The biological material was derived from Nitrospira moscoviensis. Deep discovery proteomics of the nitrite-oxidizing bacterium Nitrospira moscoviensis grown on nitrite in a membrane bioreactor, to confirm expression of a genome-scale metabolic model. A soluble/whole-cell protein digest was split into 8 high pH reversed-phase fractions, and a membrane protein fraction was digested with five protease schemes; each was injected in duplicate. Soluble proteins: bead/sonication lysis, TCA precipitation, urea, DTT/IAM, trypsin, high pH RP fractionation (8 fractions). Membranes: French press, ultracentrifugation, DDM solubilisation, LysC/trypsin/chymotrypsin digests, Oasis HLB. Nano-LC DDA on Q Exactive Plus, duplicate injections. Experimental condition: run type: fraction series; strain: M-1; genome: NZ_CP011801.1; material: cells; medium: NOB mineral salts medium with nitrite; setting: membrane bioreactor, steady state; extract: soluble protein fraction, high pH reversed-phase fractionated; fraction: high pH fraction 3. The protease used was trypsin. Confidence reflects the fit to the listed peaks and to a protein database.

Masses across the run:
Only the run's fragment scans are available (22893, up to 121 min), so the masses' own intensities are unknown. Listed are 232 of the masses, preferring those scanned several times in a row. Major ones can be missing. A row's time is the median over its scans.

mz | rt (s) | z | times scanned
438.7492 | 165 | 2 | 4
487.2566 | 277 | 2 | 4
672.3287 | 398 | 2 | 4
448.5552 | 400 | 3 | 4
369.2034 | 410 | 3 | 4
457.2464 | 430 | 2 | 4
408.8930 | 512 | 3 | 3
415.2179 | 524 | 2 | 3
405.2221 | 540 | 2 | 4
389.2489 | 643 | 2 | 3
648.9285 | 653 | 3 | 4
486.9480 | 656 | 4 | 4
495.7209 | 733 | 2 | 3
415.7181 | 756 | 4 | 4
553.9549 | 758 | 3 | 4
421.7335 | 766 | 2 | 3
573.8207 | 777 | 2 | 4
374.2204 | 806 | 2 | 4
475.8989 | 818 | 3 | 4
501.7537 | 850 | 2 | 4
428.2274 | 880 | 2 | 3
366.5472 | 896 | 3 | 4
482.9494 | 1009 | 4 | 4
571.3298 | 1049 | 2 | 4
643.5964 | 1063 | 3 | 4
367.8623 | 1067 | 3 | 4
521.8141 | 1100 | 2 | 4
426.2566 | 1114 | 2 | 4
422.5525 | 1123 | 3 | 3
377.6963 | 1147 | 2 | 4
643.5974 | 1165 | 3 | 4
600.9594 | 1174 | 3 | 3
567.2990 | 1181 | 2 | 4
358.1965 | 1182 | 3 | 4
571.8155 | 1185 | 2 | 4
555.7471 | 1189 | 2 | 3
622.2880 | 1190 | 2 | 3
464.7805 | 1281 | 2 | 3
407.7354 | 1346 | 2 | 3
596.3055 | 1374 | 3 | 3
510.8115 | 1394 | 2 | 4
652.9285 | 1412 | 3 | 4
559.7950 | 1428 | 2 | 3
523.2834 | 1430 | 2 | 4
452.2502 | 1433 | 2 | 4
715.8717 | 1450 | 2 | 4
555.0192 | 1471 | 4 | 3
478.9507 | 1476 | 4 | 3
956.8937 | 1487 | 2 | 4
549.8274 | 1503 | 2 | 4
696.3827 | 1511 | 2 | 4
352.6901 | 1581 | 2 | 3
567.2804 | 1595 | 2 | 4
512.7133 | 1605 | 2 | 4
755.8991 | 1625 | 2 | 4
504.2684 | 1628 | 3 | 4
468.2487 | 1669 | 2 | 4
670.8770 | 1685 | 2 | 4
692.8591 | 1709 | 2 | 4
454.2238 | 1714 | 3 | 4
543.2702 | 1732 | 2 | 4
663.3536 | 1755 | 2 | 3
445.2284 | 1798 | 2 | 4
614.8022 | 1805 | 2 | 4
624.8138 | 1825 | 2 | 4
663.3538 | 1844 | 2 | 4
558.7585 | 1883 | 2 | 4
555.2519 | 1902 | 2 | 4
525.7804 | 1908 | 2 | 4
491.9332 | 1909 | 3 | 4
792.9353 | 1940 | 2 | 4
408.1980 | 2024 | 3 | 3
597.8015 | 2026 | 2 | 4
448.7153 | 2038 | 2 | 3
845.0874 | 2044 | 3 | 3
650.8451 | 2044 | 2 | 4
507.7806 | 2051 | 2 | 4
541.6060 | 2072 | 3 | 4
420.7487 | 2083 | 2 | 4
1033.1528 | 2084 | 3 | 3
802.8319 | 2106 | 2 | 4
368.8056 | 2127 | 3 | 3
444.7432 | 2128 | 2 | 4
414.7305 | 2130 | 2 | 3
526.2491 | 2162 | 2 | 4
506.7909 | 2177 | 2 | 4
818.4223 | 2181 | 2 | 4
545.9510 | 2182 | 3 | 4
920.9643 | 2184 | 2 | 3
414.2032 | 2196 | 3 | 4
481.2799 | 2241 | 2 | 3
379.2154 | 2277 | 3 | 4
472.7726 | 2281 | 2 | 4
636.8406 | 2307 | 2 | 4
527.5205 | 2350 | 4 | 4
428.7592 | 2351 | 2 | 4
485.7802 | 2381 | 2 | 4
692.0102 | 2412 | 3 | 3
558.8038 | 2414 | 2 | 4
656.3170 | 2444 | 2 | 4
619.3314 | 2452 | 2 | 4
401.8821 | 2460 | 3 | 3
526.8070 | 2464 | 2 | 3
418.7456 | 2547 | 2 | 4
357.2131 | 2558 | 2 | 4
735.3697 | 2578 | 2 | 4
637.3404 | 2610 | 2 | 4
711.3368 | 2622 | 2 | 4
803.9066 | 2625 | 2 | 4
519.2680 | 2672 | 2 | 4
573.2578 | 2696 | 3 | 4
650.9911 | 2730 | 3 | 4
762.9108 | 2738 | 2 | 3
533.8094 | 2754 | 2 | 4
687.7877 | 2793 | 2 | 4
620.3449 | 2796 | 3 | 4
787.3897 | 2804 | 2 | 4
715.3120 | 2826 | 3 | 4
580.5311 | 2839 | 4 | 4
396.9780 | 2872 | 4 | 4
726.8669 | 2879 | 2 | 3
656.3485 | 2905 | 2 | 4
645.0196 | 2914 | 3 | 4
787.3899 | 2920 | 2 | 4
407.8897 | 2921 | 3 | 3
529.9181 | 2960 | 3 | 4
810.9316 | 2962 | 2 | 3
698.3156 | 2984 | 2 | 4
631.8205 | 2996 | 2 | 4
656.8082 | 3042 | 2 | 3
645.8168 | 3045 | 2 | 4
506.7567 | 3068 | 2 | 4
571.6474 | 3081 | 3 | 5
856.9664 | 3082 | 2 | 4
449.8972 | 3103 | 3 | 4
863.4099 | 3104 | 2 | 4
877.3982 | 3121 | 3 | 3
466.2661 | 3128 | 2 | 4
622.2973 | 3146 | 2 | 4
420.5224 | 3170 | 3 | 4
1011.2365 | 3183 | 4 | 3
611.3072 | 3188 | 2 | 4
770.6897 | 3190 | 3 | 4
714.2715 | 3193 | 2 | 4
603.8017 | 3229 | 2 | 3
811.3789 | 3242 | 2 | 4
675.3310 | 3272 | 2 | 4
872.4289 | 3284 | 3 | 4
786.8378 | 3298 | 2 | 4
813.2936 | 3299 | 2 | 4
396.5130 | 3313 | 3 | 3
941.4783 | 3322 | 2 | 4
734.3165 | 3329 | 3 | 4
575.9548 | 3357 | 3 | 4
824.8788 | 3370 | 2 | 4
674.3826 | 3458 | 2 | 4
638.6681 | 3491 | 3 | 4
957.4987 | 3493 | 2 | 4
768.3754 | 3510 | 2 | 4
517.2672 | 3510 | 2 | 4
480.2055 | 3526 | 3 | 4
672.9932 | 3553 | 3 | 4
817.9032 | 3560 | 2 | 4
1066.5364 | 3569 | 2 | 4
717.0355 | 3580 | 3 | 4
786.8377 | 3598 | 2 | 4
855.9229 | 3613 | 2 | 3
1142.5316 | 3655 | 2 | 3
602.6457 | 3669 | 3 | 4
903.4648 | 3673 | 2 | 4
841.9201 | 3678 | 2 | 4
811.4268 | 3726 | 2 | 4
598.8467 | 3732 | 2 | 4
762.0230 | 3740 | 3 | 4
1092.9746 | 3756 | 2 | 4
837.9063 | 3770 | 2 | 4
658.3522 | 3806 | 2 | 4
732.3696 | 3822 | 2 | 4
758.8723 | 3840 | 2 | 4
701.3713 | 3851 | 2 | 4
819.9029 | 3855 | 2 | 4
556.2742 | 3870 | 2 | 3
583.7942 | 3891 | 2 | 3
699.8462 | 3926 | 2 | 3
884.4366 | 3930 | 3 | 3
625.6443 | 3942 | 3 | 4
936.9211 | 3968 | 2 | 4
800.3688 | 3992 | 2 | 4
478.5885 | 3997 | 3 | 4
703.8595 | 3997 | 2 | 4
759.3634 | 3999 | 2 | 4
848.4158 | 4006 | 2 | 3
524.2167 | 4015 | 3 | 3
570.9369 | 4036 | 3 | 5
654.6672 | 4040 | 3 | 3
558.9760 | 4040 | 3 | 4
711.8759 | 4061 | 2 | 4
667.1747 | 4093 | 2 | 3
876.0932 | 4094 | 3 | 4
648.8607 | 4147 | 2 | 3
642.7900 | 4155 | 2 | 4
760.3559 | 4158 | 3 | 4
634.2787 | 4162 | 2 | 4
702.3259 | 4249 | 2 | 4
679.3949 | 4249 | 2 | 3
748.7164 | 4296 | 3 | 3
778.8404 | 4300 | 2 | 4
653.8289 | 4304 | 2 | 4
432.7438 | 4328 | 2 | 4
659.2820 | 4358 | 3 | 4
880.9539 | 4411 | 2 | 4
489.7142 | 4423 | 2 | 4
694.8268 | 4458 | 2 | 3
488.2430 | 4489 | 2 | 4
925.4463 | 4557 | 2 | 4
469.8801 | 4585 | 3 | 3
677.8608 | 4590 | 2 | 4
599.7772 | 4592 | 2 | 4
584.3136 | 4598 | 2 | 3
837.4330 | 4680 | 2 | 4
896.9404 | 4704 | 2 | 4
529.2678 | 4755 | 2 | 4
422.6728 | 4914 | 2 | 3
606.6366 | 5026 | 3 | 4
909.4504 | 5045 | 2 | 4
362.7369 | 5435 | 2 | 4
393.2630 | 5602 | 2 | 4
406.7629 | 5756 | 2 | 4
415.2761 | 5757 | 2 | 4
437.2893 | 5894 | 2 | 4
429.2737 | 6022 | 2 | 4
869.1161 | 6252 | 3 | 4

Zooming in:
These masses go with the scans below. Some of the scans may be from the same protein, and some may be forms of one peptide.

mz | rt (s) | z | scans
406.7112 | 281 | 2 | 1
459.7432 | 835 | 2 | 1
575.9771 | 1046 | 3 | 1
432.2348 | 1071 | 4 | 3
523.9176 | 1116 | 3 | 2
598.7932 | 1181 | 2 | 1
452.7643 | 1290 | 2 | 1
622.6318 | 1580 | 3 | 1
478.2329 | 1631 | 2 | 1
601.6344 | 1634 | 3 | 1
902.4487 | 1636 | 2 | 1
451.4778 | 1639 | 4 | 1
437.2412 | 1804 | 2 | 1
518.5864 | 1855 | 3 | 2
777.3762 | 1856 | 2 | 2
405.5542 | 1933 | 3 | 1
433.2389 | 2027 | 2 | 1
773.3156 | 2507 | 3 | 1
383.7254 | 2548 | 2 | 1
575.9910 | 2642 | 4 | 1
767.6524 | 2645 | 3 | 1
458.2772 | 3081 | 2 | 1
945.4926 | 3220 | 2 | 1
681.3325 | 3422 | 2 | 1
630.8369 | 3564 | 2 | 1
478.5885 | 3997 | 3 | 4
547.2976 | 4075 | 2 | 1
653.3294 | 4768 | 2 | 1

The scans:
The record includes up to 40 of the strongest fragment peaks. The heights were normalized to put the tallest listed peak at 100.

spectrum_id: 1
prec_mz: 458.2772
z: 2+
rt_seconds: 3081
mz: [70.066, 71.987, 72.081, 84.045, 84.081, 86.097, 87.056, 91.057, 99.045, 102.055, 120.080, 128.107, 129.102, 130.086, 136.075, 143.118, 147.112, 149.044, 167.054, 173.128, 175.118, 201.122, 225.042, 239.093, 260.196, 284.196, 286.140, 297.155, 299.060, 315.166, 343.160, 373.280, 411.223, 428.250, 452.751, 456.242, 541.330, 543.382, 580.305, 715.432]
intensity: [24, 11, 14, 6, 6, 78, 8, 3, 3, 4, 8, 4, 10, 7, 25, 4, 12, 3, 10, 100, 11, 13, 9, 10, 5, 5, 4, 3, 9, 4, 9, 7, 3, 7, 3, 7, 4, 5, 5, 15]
Shortlist:
1. SLGDGILIK 99%
Fragment matches: 147.11 y1 +K, 260.20 y2 +I, 373.28 y3 +L, 543.38 y5 +GI, 715.43 y7 +GD, 201.12 b2 +SL, 129.10 y1-H2O, 130.09 y1-NH3, 173.13 a2, 284.20 internal GIL, 286.14 internal LGD, 343.16 internal LGDG, 84.08 imm(K-NH3), 86.10 imm(L/I)

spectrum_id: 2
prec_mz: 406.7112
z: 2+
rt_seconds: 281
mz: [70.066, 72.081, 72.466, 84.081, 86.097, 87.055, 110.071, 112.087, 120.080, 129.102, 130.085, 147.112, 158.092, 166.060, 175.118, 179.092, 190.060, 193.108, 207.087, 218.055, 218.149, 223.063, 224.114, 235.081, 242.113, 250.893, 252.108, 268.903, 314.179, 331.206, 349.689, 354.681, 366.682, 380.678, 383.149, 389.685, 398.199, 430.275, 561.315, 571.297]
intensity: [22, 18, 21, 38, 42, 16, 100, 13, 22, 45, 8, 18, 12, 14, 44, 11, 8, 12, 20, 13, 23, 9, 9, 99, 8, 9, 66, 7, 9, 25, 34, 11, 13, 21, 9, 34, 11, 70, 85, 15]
Shortlist:
1. NHMVGVR 99%
Fragment matches: 175.12 y1 +R, 331.21 y3 +GV, 430.28 y4 +V, 561.32 y5 +M, 349.69 y6^2+ +H, 252.11 b2 +NH, 383.15 b3 +M, 158.09 y1-NH3, 314.18 y3-NH3, 235.08 b2-NH3, 87.06 a1, 224.11 a2, 398.20 precursor-NH3^2+, 72.08 imm(V), 110.07 imm(H), 112.09 imm(R-NH3)

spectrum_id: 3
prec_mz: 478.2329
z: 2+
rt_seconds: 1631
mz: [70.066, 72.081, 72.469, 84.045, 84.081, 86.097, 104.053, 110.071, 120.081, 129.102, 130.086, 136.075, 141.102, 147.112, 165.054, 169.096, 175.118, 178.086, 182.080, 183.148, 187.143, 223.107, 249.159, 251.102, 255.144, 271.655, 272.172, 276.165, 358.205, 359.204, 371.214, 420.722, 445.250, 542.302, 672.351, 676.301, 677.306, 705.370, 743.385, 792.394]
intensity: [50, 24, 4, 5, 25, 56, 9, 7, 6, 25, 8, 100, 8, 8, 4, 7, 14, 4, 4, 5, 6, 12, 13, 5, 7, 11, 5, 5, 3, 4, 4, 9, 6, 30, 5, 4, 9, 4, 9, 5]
Shortlist:
1. YSYPGNVR 99%
Fragment matches: 175.12 y1 +R, 445.25 y4 +GNV, 542.30 y5 +P, 271.66 y5^2+, 705.37 y6 +Y, 792.39 y7 +S, 251.10 b2 +YS, 223.11 a2, 70.07 imm(P), 72.08 imm(V), 136.08 imm(Y)

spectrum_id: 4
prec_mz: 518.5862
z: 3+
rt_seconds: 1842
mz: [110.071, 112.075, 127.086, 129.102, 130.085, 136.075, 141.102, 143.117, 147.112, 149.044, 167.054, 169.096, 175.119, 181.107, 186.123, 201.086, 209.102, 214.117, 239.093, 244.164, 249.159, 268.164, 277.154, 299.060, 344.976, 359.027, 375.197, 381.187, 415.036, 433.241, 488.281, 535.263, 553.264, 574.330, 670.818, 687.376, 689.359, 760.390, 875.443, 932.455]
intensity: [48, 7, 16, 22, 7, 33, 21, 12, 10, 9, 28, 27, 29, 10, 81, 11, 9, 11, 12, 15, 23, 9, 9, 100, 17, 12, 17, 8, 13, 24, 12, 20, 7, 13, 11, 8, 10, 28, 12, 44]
Shortlist:
1. NVAEAHGGMAQLAER 99%
Fragment matches: 175.12 y1 +R, 375.20 y3 +AE, 488.28 y4 +L, 687.38 y6 +AQ, 875.44 y8 +GM, 932.46 y9 +G, 535.26 y10^2+ +H, 670.82 y13^2+ +AEA, 214.12 b2 +NV, 186.12 a2, 110.07 imm(H)

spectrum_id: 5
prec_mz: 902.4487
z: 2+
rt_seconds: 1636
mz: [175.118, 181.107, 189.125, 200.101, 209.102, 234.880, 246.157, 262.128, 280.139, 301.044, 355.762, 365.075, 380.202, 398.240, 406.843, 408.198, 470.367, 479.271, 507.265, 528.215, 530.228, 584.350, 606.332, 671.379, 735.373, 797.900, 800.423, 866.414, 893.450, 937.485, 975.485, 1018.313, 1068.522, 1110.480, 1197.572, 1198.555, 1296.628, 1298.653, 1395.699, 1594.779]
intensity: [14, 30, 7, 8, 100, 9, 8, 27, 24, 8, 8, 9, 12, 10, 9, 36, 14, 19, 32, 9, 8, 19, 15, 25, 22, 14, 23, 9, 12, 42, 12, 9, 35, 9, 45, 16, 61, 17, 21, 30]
Shortlist:
1. HAAQVVEMHESPAAVAR as its M+1 isotope 99%
Fragment matches: 175.12 y1 +R, 246.16 y2 +A, 584.35 y6, 671.38 y7 +S, 800.42 y8 +E, 937.49 y9 +H, 1068.52 y10 +M, 1197.57 y11 +E, 1296.63 y12 +V, 1395.70 y13 +V, 1594.78 y15 +AQ, 797.90 y15^2+, 209.10 b2 +HA, 280.14 b3 +A, 408.20 b4 +Q, 507.27 b5 +V, 606.33 b6 +V, 735.37 b7 +E, 866.41 b8 +M, 262.13 b3-H2O, 181.11 a2, 380.20 a4, 479.27 a5, 200.10 internal AQ, 398.24 internal AQVV

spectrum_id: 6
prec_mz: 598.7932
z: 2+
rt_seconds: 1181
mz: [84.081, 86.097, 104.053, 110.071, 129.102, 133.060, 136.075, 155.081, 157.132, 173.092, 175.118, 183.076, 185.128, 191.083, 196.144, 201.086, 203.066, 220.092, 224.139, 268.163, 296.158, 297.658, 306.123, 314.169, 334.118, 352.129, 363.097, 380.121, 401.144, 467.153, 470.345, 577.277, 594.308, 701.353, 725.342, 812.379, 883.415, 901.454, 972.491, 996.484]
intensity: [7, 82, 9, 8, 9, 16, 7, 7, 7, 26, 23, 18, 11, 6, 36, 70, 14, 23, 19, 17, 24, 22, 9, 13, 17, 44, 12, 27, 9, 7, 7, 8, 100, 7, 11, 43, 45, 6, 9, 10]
Shortlist:
1. EAIASMPGQHR 99%
Fragment matches: 175.12 y1 +R, 594.31 y5, 297.66 y5^2+, 725.34 y6 +M, 812.38 y7 +S, 883.42 y8 +A, 201.09 b2 +EA, 314.17 b3 +I, 577.28 y5-NH3, 183.08 b2-H2O, 296.16 b3-H2O, 173.09 a2, 155.08 internal PG, 157.13 internal AI-CO, 185.13 internal AI, 86.10 imm(L/I), 104.05 imm(M), 110.07 imm(H)

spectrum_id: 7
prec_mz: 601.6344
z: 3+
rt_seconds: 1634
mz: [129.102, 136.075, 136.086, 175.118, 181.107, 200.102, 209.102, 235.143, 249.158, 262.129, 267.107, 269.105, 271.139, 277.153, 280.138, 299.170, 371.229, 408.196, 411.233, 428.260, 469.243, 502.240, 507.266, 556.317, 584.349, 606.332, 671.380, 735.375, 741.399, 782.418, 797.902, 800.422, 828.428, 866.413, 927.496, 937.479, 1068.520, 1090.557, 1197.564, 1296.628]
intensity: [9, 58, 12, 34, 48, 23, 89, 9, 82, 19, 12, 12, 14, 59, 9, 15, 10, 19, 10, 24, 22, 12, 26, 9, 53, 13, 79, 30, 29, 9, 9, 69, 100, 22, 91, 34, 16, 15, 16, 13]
Shortlist:
1. HAAQVVEMHESPAAVAR 99%
Fragment matches: 175.12 y1 +R, 584.35 y6, 671.38 y7 +S, 800.42 y8 +E, 937.48 y9 +H, 469.24 y9^2+, 1068.52 y10 +M, 1197.56 y11 +E, 1296.63 y12 +V, 797.90 y15^2+ +AQV, 209.10 b2 +HA, 280.14 b3 +A, 408.20 b4 +Q, 507.27 b5 +V, 606.33 b6 +V, 735.38 b7 +E, 866.41 b8 +M, 502.24 b9^2+ +H, 782.42 y8-H2O, 262.13 b3-H2O, 181.11 a2, 200.10 internal AQ, 267.11 internal HE, 269.11 internal MH, 271.14 internal AAQ, 299.17 internal AQV
Further peaks fit a co-eluting peptide: IYVSGQQPGVR/2 at m/z 602.32, with 277.15 b2, 428.26 y4, 556.32 y5, 741.40 y7, 828.43 y8, 927.50 y9, 1090.56 y10

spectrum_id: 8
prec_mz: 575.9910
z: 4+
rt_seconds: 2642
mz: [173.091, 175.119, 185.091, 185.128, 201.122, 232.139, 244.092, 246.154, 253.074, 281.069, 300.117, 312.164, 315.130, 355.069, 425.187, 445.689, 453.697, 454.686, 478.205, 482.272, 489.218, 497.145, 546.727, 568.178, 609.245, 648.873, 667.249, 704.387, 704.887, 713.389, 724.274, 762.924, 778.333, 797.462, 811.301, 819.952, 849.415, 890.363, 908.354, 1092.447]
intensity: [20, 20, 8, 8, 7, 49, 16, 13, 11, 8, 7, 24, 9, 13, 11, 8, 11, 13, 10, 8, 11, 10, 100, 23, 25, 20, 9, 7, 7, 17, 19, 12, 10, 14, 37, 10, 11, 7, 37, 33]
Shortlist:
1. MAHTHAEAGADMVAPSDMMDGR 99%
Fragment matches: 175.12 y1 +R, 232.14 y2 +G, 478.21 y4 +MD, 609.25 y5 +M, 724.27 y6 +D, 811.30 y7 +S, 908.35 y8 +P, 454.69 y8^2+, 778.33 b7, 425.19 b8^2+ +A, 453.70 b9^2+ +G, 489.22 b10^2+ +A, 1092.45 b11 +D, 546.73 b11^2+, 185.09 internal PS, 244.09 internal GAD, 300.12 internal PSD, 315.13 internal AGAD

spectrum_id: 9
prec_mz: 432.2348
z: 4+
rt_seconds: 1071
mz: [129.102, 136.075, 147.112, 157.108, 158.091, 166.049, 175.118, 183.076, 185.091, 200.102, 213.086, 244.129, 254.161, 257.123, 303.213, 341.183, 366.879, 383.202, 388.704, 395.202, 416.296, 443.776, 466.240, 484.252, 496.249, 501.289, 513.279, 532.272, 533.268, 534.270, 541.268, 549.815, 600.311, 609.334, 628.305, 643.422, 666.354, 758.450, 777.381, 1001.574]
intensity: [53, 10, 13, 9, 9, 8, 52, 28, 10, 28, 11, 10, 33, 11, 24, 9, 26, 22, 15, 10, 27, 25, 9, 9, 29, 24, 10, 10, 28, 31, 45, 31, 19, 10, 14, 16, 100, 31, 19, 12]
Shortlist:
1. RPETGSPDKDNLLKR 99%
Fragment matches: 175.12 y1 +R, 303.21 y2 +K, 416.30 y3 +L, 643.42 y5 +NL, 758.45 y6 +D, 443.78 y7^2+ +K, 1001.57 y8 +D, 501.29 y8^2+, 549.82 y9^2+ +P, 366.88 y9^3+, 254.16 b2 +RP, 383.20 b3 +E, 484.25 b4 +T, 541.27 b5 +G, 628.31 b6 +S, 157.11 y1-H2O, 158.09 y1-NH3, 466.24 b4-H2O, 513.28 a5, 600.31 a6, 185.09 internal SP, 213.09 internal PD, 244.13 internal DK, 341.18 internal PDK

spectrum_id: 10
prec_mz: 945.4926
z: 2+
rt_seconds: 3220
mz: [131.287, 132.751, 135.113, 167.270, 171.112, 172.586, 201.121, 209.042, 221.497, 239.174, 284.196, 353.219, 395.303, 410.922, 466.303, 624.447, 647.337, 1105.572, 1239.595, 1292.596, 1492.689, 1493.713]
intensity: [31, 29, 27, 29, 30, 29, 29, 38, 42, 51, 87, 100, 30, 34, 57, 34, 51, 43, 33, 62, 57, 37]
Shortlist:
1. IGLLSIGEEDSKGNEVTK as its M+1 isotope 90%
Fragment matches: 647.34 y6, 1292.60 y12, 1492.69 y14 +SI, 171.11 b2 +IG, 284.20 b3 +L, 466.30 b5-H2O

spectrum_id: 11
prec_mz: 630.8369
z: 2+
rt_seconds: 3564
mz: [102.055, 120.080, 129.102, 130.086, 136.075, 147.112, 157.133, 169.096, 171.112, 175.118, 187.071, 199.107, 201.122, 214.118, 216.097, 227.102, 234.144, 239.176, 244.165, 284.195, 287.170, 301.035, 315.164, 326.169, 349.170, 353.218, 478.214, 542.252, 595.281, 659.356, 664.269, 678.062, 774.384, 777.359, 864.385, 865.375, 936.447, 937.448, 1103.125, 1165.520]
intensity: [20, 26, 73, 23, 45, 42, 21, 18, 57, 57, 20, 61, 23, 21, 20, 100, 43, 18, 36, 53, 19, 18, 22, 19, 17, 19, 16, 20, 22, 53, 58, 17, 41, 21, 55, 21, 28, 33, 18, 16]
Shortlist:
1. IGLLSIGEEDSK 99%
Fragment matches: 147.11 y1 +K, 234.14 y2 +S, 349.17 y3 +D, 478.21 y4 +E, 664.27 y6 +GE, 777.36 y7 +I, 864.39 y8 +S, 171.11 b2 +IG, 284.20 b3 +L, 129.10 y1-H2O, 130.09 y1-NH3, 102.06 imm(E)

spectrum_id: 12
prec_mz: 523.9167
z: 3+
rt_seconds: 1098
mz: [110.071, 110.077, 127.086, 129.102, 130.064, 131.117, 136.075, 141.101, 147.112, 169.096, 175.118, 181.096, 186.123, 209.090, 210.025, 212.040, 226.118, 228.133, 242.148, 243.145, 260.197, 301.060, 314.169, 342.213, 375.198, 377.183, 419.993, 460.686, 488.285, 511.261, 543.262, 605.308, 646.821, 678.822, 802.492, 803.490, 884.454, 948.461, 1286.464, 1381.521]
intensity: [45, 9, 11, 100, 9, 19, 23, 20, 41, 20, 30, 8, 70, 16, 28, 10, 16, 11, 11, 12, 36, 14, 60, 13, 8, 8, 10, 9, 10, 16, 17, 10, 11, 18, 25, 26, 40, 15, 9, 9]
Relative to scan 4, the neutral mass is about 15.99 Da heavier. The peaks in common include scan 4's y1, y3 and y4. Moved by the same mass, divided by the ion's charge: that scan's y9 to 948.46, y10^2+ to 543.26, y13^2+ to 678.82.
Shortlist:
1. NVAEAHGGM(ox)AQLAER 90%
Fragment matches: 175.12 y1 +R, 375.20 y3 +AE, 488.29 y4 +L, 948.46 y9, 543.26 y10^2+ +H, 678.82 y13^2+ +AEA, 884.45 y9-CH4SO, 511.26 y10-CH4SO^2+, 646.82 y13-CH4SO^2+, 186.12 a2, 314.17 internal LAE, 110.07 imm(H)

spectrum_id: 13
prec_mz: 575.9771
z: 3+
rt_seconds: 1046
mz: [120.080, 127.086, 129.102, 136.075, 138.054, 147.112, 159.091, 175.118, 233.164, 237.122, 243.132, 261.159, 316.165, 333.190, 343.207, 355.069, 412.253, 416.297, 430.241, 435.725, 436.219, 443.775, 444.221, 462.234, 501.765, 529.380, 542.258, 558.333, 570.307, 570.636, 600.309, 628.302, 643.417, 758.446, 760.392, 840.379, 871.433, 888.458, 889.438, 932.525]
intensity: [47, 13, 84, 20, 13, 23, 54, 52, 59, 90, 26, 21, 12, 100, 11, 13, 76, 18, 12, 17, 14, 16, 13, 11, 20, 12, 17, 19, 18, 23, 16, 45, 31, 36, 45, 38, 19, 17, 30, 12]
The same neutral mass as scan 9, in a different charge state and at about the same time. The peaks in common include scan 9's b6, y1, y3, y5, y6 and y7^2+.
Shortlist:
1. RPETGSPDKDNLLKR 99%
Fragment matches: 175.12 y1 +R, 416.30 y3 +LK, 529.38 y4 +L, 643.42 y5 +N, 758.45 y6 +D, 443.78 y7^2+ +K, 628.30 b6, 840.38 b8 +PD, 542.26 b10^2+ +KD, 600.31 a6, 570.31 precursor-NH3^3+, 570.64 precursor-NH3^3+ iso1

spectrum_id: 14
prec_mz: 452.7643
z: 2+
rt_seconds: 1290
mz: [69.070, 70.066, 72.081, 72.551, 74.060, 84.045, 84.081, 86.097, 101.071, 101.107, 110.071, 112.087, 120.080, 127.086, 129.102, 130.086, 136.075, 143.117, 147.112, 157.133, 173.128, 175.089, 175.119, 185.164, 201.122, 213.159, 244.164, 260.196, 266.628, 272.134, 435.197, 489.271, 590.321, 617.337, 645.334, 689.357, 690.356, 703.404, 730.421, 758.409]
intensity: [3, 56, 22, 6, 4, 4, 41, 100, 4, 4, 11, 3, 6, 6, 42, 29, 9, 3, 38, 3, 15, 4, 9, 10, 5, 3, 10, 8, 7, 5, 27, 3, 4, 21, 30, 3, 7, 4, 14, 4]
Shortlist:
1. RDYPLIK 95%
Fragment matches: 147.11 y1 +K, 260.20 y2 +I, 272.13 b2 +RD, 435.20 b3 +Y, 266.63 b4^2+ +P, 645.33 b5 +L, 758.41 b6 +I, 129.10 y1-H2O, 130.09 y1-NH3, 617.34 a5, 730.42 a6, 70.07 imm(P), 84.08 imm(K-NH3), 86.10 imm(L/I), 101.11 imm(K), 112.09 imm(R-NH3), 136.08 imm(Y)

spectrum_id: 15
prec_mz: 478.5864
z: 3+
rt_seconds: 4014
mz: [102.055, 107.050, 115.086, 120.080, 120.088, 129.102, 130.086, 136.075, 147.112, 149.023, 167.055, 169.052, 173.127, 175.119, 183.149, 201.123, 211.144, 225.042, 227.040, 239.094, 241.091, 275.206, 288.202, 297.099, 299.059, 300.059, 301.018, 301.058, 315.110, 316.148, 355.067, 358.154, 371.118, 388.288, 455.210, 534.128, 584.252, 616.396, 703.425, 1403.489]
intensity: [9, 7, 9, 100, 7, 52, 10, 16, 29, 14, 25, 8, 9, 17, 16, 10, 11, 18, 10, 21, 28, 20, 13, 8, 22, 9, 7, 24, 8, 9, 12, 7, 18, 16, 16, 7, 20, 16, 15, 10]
Shortlist:
1. PLEDEFSDILKK 99%
Fragment matches: 147.11 y1 +K, 275.21 y2 +K, 388.29 y3 +L, 616.40 y5 +DI, 703.43 y6 +S, 211.14 b2 +PL, 455.21 b4 +ED, 584.25 b5 +E, 129.10 y1-H2O, 130.09 y1-NH3, 183.15 a2, 316.15 internal SDI, 102.06 imm(E), 120.08 imm(F)

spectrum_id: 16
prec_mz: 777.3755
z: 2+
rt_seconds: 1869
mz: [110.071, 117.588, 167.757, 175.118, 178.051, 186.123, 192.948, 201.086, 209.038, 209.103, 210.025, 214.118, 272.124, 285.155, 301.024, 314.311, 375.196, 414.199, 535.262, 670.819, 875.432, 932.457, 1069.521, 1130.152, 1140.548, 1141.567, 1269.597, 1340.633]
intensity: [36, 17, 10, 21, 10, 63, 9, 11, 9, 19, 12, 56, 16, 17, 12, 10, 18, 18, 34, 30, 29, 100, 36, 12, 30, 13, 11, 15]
The same neutral mass as scan 4, in a different charge state and at about the same time. Recurring here: that scan's b2, y1, y3, y8, y9, y10^2+ and y13^2+.
Shortlist:
1. NVAEAHGGMAQLAER 99%
Fragment matches: 175.12 y1 +R, 375.20 y3 +AE, 875.43 y8, 932.46 y9 +G, 1069.52 y10 +H, 535.26 y10^2+, 1140.55 y11 +A, 1269.60 y12 +E, 1340.63 y13 +A, 670.82 y13^2+, 214.12 b2 +NV, 285.16 b3 +A, 414.20 b4 +E, 186.12 a2, 201.09 internal AE, 209.10 internal AH, 272.12 internal AEA, 110.07 imm(H)

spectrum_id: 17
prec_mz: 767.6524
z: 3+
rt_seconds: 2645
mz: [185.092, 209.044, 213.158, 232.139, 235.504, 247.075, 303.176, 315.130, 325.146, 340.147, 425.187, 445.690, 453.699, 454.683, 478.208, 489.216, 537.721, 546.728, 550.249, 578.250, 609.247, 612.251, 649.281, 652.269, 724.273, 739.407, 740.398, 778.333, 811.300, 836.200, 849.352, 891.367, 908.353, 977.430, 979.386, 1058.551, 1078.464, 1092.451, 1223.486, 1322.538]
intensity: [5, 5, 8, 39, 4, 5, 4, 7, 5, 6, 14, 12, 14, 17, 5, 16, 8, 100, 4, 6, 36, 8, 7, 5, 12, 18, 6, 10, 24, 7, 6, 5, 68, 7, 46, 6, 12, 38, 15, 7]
The same neutral mass as scan 8, at another charge and at about the same time. The peaks in common include scan 8's b11^2+, y2, y4, y5, y6, y7, y8 and y8^2+.
Shortlist:
1. MAHTHAEAGADMVAPSDMMDGR 99%
Fragment matches: 232.14 y2 +GR, 478.21 y4 +MD, 609.25 y5 +M, 724.27 y6 +D, 811.30 y7 +S, 908.35 y8 +P, 454.68 y8^2+, 979.39 y9 +A, 1078.46 y10 +V, 340.15 b3 +MAH, 578.25 b5 +TH, 649.28 b6 +A, 325.15 b6^2+, 778.33 b7 +E, 849.35 b8 +A, 425.19 b8^2+, 453.70 b9^2+ +G, 977.43 b10 +A, 489.22 b10^2+, 1092.45 b11 +D, 546.73 b11^2+, 1223.49 b12 +M, 612.25 b12^2+, 1322.54 b13 +V, 537.72 b11-H2O^2+, 185.09 internal PS, 247.08 internal DM, 315.13 internal AGAD

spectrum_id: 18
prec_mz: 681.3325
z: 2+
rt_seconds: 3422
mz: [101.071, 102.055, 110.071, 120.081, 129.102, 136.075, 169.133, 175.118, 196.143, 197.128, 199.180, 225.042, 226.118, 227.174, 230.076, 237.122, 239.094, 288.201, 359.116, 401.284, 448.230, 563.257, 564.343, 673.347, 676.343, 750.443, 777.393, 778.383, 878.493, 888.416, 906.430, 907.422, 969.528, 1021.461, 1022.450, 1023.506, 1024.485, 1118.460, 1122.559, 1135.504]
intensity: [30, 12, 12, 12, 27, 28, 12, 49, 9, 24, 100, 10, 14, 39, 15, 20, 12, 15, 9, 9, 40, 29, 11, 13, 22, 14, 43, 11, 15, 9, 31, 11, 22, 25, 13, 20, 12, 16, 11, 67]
Shortlist:
1. ILNDETLDC(cam)LR 90%
Fragment matches: 175.12 y1 +R, 288.20 y2 +L, 448.23 y3 +C(cam), 563.26 y4 +D, 676.34 y5 +L, 777.39 y6 +T, 906.43 y7 +E, 1021.46 y8 +D, 1135.50 y9 +N, 227.17 b2 +IL, 888.42 y7-H2O, 1118.46 y9-NH3, 199.18 a2, 230.08 internal ND, 359.12 internal NDE, 102.06 imm(E)

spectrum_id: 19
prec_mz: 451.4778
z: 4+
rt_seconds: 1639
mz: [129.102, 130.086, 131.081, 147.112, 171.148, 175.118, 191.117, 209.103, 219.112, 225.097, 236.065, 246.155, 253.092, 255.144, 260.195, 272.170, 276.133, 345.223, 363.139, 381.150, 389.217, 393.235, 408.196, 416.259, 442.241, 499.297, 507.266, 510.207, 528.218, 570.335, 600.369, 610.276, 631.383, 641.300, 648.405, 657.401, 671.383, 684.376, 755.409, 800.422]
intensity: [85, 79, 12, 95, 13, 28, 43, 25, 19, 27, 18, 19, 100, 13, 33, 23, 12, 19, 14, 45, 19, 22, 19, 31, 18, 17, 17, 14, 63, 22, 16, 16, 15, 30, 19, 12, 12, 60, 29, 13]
Same neutral mass as scan 7, at another charge and at about the same time. The peaks in common include that scan's b2, b4, b5, y1, y7 and y8.
Shortlist:
1. HAAQVVEMHESPAAVAR 99%
Fragment matches: 175.12 y1 +R, 246.16 y2 +A, 345.22 y3 +V, 416.26 y4 +A, 671.38 y7 +SPA, 800.42 y8 +E, 209.10 b2 +HA, 408.20 b4 +AQ, 507.27 b5 +V, 610.28 b11^2+
Further peaks fit a co-eluting peptide: DHQFLLK/2 at m/z 450.75, with 147.11 y1, 253.09 b2, 260.20 y2, 381.15 b3, 528.22 b4, 641.30 b5, 648.41 y5

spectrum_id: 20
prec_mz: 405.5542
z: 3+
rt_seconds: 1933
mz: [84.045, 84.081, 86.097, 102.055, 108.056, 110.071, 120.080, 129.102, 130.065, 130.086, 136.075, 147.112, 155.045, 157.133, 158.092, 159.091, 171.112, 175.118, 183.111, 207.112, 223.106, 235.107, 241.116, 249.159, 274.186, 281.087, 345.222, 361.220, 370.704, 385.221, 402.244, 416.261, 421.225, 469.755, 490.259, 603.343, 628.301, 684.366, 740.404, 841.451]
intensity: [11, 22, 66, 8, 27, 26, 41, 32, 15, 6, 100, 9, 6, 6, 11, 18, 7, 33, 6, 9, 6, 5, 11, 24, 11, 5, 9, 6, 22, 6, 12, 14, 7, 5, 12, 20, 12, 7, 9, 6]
Shortlist:
1. LYPTHLESVR 99%
Fragment matches: 175.12 y1 +R, 274.19 y2 +V, 361.22 y3 +S, 490.26 y4 +E, 603.34 y5 +L, 740.40 y6 +H, 370.70 y6^2+, 841.45 y7 +T, 421.23 y7^2+, 469.76 y8^2+ +P, 158.09 y1-NH3, 249.16 a2, 84.05 imm(E-H2O), 86.10 imm(L/I), 102.06 imm(E), 110.07 imm(H), 136.08 imm(Y)

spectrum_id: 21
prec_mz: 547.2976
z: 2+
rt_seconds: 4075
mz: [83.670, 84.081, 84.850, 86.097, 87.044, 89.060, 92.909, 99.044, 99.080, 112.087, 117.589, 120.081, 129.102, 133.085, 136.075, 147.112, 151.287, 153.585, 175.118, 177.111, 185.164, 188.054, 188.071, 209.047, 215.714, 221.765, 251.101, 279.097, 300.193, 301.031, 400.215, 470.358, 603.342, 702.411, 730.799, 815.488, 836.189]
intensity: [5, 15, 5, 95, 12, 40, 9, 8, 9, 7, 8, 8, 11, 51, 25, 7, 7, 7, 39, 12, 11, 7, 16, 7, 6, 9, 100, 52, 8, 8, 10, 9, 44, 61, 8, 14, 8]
Shortlist:
1. DYIVSVLER 98%
Fragment matches: 175.12 y1 +R, 603.34 y5, 702.41 y6 +V, 815.49 y7 +I, 279.10 b2 +DY, 400.22 y3-NH3, 251.10 a2, 86.10 imm(L/I), 112.09 imm(R-NH3), 136.08 imm(Y)

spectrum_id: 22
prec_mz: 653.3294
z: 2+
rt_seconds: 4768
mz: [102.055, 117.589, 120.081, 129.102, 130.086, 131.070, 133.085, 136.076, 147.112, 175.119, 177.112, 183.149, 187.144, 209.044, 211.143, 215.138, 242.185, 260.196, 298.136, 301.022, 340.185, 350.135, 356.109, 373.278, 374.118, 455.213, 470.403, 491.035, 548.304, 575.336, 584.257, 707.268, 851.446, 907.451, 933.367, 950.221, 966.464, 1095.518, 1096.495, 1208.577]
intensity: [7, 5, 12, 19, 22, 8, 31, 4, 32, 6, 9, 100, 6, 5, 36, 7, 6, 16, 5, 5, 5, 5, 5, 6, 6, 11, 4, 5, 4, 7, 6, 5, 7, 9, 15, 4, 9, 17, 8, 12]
Relative to scan 15, this peptide measures about 128.09 Da lighter. Recurring here: scan 15's b2, b4, b5 and y1. Shifted by that mass: scan 15's y3 to 260.20 (y2 here), y6 to 575.34 (y5 here).
Shortlist:
1. PLEDEFSDILK 99%
Fragment matches: 147.11 y1 +K, 260.20 y2 +L, 373.28 y3 +I, 575.34 y5 +SD, 851.45 y7 +EF, 966.46 y8 +D, 1095.52 y9 +E, 211.14 b2 +PL, 340.19 b3 +E, 455.21 b4 +D, 584.26 b5 +E, 129.10 y1-H2O, 130.09 y1-NH3, 242.19 y2-H2O, 183.15 a2, 350.14 internal FSD, 356.11 internal EDE-H2O, 374.12 internal EDE, 102.06 imm(E), 120.08 imm(F)

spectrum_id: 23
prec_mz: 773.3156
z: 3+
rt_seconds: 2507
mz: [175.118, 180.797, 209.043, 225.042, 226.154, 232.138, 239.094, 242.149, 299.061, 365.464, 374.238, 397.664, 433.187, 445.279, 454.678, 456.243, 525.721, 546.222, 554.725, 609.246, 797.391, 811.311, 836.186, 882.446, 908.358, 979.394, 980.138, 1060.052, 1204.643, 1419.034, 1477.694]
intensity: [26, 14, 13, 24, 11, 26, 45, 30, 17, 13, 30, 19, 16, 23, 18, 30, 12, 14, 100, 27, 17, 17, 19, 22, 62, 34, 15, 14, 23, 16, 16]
Shortlist:
1. M(ox)AHTHAEAGADMVAPSDMMDGR as its M+1 isotope 85%
Fragment matches: 175.12 y1 +R, 232.14 y2 +G, 609.25 y5 +MMD, 811.31 y7 +SD, 908.36 y8 +P, 454.68 y8^2+, 979.39 y9 +A, 397.66 b7^2+, 433.19 b8^2+ +A, 554.73 b11^2+ +GAD

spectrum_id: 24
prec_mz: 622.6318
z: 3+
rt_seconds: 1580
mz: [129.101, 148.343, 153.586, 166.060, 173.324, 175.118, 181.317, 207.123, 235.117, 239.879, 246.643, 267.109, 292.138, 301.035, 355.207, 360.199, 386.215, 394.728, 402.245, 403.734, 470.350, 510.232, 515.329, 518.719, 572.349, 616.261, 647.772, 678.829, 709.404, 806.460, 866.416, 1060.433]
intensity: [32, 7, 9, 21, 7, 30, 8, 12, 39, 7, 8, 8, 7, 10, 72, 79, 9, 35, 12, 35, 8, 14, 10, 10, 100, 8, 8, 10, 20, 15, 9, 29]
Shortlist:
1. KDEHGSSGFDPHGIVQR 90%
Fragment matches: 175.12 y1 +R, 402.25 y3 +VQ, 515.33 y4 +I, 572.35 y5 +G, 709.40 y6 +H, 355.21 y6^2+, 806.46 y7 +P, 403.73 y7^2+, 678.83 y13^2+, 510.23 b4, 1060.43 b10, 647.77 b12^2+ +PH, 207.12 internal PH-CO, 235.12 internal PH, 267.11 internal EH, 292.14 internal PHG

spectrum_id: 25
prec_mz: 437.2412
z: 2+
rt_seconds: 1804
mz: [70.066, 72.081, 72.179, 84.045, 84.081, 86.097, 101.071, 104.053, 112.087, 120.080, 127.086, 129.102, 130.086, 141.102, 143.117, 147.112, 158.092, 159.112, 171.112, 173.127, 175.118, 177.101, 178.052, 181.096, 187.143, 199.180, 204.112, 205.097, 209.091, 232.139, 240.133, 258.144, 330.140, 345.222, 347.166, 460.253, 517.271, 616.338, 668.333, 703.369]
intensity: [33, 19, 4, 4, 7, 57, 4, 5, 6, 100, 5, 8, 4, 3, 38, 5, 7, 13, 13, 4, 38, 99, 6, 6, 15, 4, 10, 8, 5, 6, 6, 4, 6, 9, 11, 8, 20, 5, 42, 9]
Shortlist:
1. GLSVGDVAR 99%
Fragment matches: 175.12 y1 +R, 345.22 y3 +VA, 460.25 y4 +D, 517.27 y5 +G, 616.34 y6 +V, 703.37 y7 +S, 171.11 b2 +GL, 258.14 b3 +S, 158.09 y1-NH3, 240.13 b3-H2O, 143.12 a2, 72.08 imm(V), 86.10 imm(L/I), 112.09 imm(R-NH3)

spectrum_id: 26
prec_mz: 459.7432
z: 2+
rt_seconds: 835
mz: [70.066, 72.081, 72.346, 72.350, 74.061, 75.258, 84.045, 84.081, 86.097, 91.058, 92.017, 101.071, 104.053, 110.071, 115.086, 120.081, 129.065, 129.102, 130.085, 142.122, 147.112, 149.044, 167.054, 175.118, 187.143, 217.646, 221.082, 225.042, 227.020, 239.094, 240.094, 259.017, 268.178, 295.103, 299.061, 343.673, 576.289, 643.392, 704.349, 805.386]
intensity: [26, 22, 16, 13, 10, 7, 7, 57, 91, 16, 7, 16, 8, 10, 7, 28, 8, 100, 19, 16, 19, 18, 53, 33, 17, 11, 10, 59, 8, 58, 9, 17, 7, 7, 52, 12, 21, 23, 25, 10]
Shortlist:
1. LTQC(cam)QLR 98%
Fragment matches: 175.12 y1 +R, 576.29 y4 +C(cam)QL, 704.35 y5 +Q, 805.39 y6 +T, 187.14 a2, 74.06 imm(T), 84.05 imm(Q-NH3), 86.10 imm(L/I), 101.07 imm(Q)

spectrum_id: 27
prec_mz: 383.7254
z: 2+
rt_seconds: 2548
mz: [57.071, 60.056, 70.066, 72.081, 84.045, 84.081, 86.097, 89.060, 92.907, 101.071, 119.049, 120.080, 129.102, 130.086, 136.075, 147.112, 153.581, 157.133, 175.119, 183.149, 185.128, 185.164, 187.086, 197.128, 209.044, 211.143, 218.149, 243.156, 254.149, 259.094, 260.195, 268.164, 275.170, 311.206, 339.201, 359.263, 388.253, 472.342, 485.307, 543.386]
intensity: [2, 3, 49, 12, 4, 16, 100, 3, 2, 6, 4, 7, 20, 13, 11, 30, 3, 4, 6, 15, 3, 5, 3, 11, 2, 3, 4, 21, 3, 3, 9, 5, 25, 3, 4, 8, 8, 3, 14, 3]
Shortlist:
1. (pyro)-QGLPIGAK 99%
Fragment matches: 147.11 y1 +K, 218.15 y2 +A, 275.17 y3 +G, 388.25 y4 +I, 485.31 y5 +P, 243.16 y5^2+, 129.10 y1-H2O, 130.09 y1-NH3, 84.05 a1, 254.15 a3, 183.15 internal LP-CO, 211.14 internal LP, 268.16 internal GLP, 339.20 internal PIGA, 70.07 imm(P), 84.08 imm(K-NH3), 86.10 imm(L/I), 101.07 imm(Q)

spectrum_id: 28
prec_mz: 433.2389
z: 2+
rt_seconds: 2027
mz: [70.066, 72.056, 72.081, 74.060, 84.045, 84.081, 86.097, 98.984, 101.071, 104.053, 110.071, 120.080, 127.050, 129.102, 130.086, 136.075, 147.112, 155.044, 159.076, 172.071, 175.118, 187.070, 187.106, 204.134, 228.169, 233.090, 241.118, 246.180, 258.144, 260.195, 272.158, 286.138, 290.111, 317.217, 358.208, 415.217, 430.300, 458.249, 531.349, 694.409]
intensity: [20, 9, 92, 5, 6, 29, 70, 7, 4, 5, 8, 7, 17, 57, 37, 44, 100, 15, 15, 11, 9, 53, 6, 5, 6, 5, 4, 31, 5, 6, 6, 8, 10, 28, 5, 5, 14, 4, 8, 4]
Shortlist:
1. GNYTLGLK 99%
Fragment matches: 147.11 y1 +K, 260.20 y2 +L, 317.22 y3 +G, 430.30 y4 +L, 531.35 y5 +T, 694.41 y6 +Y, 172.07 b2 +GN, 129.10 y1-H2O, 130.09 y1-NH3, 155.04 b2-NH3, 272.16 internal TLG, 74.06 imm(T), 84.08 imm(K-NH3), 86.10 imm(L/I), 136.08 imm(Y)

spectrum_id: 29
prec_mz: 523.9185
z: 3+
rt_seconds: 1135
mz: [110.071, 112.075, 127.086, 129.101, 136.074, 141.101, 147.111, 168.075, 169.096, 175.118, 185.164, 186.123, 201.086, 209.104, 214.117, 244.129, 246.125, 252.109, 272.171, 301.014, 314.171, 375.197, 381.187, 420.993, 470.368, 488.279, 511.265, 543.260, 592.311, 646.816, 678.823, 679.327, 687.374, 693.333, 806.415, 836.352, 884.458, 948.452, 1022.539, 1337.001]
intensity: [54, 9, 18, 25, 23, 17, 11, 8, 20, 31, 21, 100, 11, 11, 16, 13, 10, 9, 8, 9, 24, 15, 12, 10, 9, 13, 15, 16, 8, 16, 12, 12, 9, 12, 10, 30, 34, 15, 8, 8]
The same precursor as scan 12. The peaks in common include scan 12's y1, y3, y4, y9, y10^2+ and y13^2+.
Shortlist:
1. NVAEAHGGM(ox)AQLAER 99%
Fragment matches: 175.12 y1 +R, 375.20 y3 +AE, 488.28 y4 +L, 687.37 y6 +AQ, 948.45 y9 +GGM(ox), 543.26 y10^2+ +H, 678.82 y13^2+ +AEA, 214.12 b2 +NV, 884.46 y9-CH4SO, 646.82 y13-CH4SO^2+, 186.12 a2, 201.09 internal AE, 209.10 internal AH, 252.11 internal HGG, 314.17 internal LAE, 110.07 imm(H), 679.33 y13^2+ iso1

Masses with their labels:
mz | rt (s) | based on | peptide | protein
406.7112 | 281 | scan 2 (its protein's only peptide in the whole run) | NHMVGVR | gpsA (rests on one peptide)
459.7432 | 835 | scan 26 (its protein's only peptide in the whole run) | LTQC(cam)QLR | Uncharacterized protein (A0A0K2G753) (rests on one peptide)
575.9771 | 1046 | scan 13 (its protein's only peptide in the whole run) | RPETGSPDKDNLLKR | ubact (rests on one peptide)
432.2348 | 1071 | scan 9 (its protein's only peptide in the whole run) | RPETGSPDKDNLLKR | ubact (rests on one peptide)
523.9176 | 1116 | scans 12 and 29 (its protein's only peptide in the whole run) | NVAEAHGGM(ox)AQLAER | Addiction module antidote protein (A0A0K2G9T5) (rests on one peptide)
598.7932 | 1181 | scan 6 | EAIASMPGQHR | hemB
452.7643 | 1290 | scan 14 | RDYPLIK | Sigma-54 dependent transcriptional regulator (A0A0K2GHD4)
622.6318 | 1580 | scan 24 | KDEHGSSGFDPHGIVQR | hemB
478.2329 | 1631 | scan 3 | YSYPGNVR | Sigma-54 dependent transcriptional regulator (A0A0K2GHD4)
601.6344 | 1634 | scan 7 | HAAQVVEMHESPAAVAR | plsX
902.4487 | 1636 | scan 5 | HAAQVVEMHESPAAVAR as its M+1 isotope | plsX
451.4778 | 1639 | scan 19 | HAAQVVEMHESPAAVAR | plsX
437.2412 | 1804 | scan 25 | GLSVGDVAR | Putative Hydrolase with N-terminal DNA-binding domain (A0A0K2GJ50)
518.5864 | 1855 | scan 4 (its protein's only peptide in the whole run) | NVAEAHGGMAQLAER | Addiction module antidote protein (A0A0K2G9T5) (rests on one peptide)
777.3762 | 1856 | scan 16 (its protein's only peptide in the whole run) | NVAEAHGGMAQLAER | Addiction module antidote protein (A0A0K2G9T5) (rests on one peptide)
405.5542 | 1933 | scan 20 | LYPTHLESVR | Putative Hydrolase with N-terminal DNA-binding domain (A0A0K2GJ50)
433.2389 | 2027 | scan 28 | GNYTLGLK | rplE
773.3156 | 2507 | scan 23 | M(ox)AHTHAEAGADMVAPSDMMDGR as its M+1 isotope | hemB
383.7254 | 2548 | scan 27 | (pyro)-QGLPIGAK | rplE
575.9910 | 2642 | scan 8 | MAHTHAEAGADMVAPSDMMDGR | hemB
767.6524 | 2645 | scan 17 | MAHTHAEAGADMVAPSDMMDGR | hemB
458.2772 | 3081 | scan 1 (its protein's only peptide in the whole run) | SLGDGILIK | nadC (rests on one peptide)
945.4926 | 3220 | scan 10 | IGLLSIGEEDSKGNEVTK as its M+1 isotope | plsX
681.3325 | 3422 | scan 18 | ILNDETLDC(cam)LR | hemB
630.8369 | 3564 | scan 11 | IGLLSIGEEDSK | plsX
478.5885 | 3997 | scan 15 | PLEDEFSDILKK | Putative Hydrolase with N-terminal DNA-binding domain (A0A0K2GJ50)
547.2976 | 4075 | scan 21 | DYIVSVLER | Sigma-54 dependent transcriptional regulator (A0A0K2GHD4)
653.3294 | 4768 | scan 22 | PLEDEFSDILK | Putative Hydrolase with N-terminal DNA-binding domain (A0A0K2GJ50)

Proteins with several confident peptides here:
- Scans 3, 14 and 21: 3 peptides of Sigma-54 dependent transcriptional regulator (NITMOv2_3630, A0A0K2GHD4). These scans cover residues 192-198, 355-362 and 434-442 of its 482 residues.
- Scans 5, 7, 10, 11 and 19: 3 peptides of Phosphate acyltransferase (plsX, A0A0K2G901). These scans cover residues 59-75 and 174-191 of its 339 residues.
- Scans 6, 8, 17, 18, 23 and 24: 4 peptides of Delta-aminolevulinic acid dehydratase (hemB, A0A0K2GB49). These scans cover residues 45-55, 85-101, 138-148 and 150-171 of its 323 residues.
- Scans 15, 20, 22 and 25: 4 peptides of Putative Hydrolase with N-terminal DNA-binding domain (NITMOv2_4601, A0A0K2GJ50). These scans cover residues 2-13, 19-27 and 236-245 of its 280 residues.
- Scans 27 and 28: 2 peptides of Large ribosomal subunit protein uL5 (rplE, A0A0K2G9J7). These scans cover residues 117-124 and 162-169 of its 215 residues.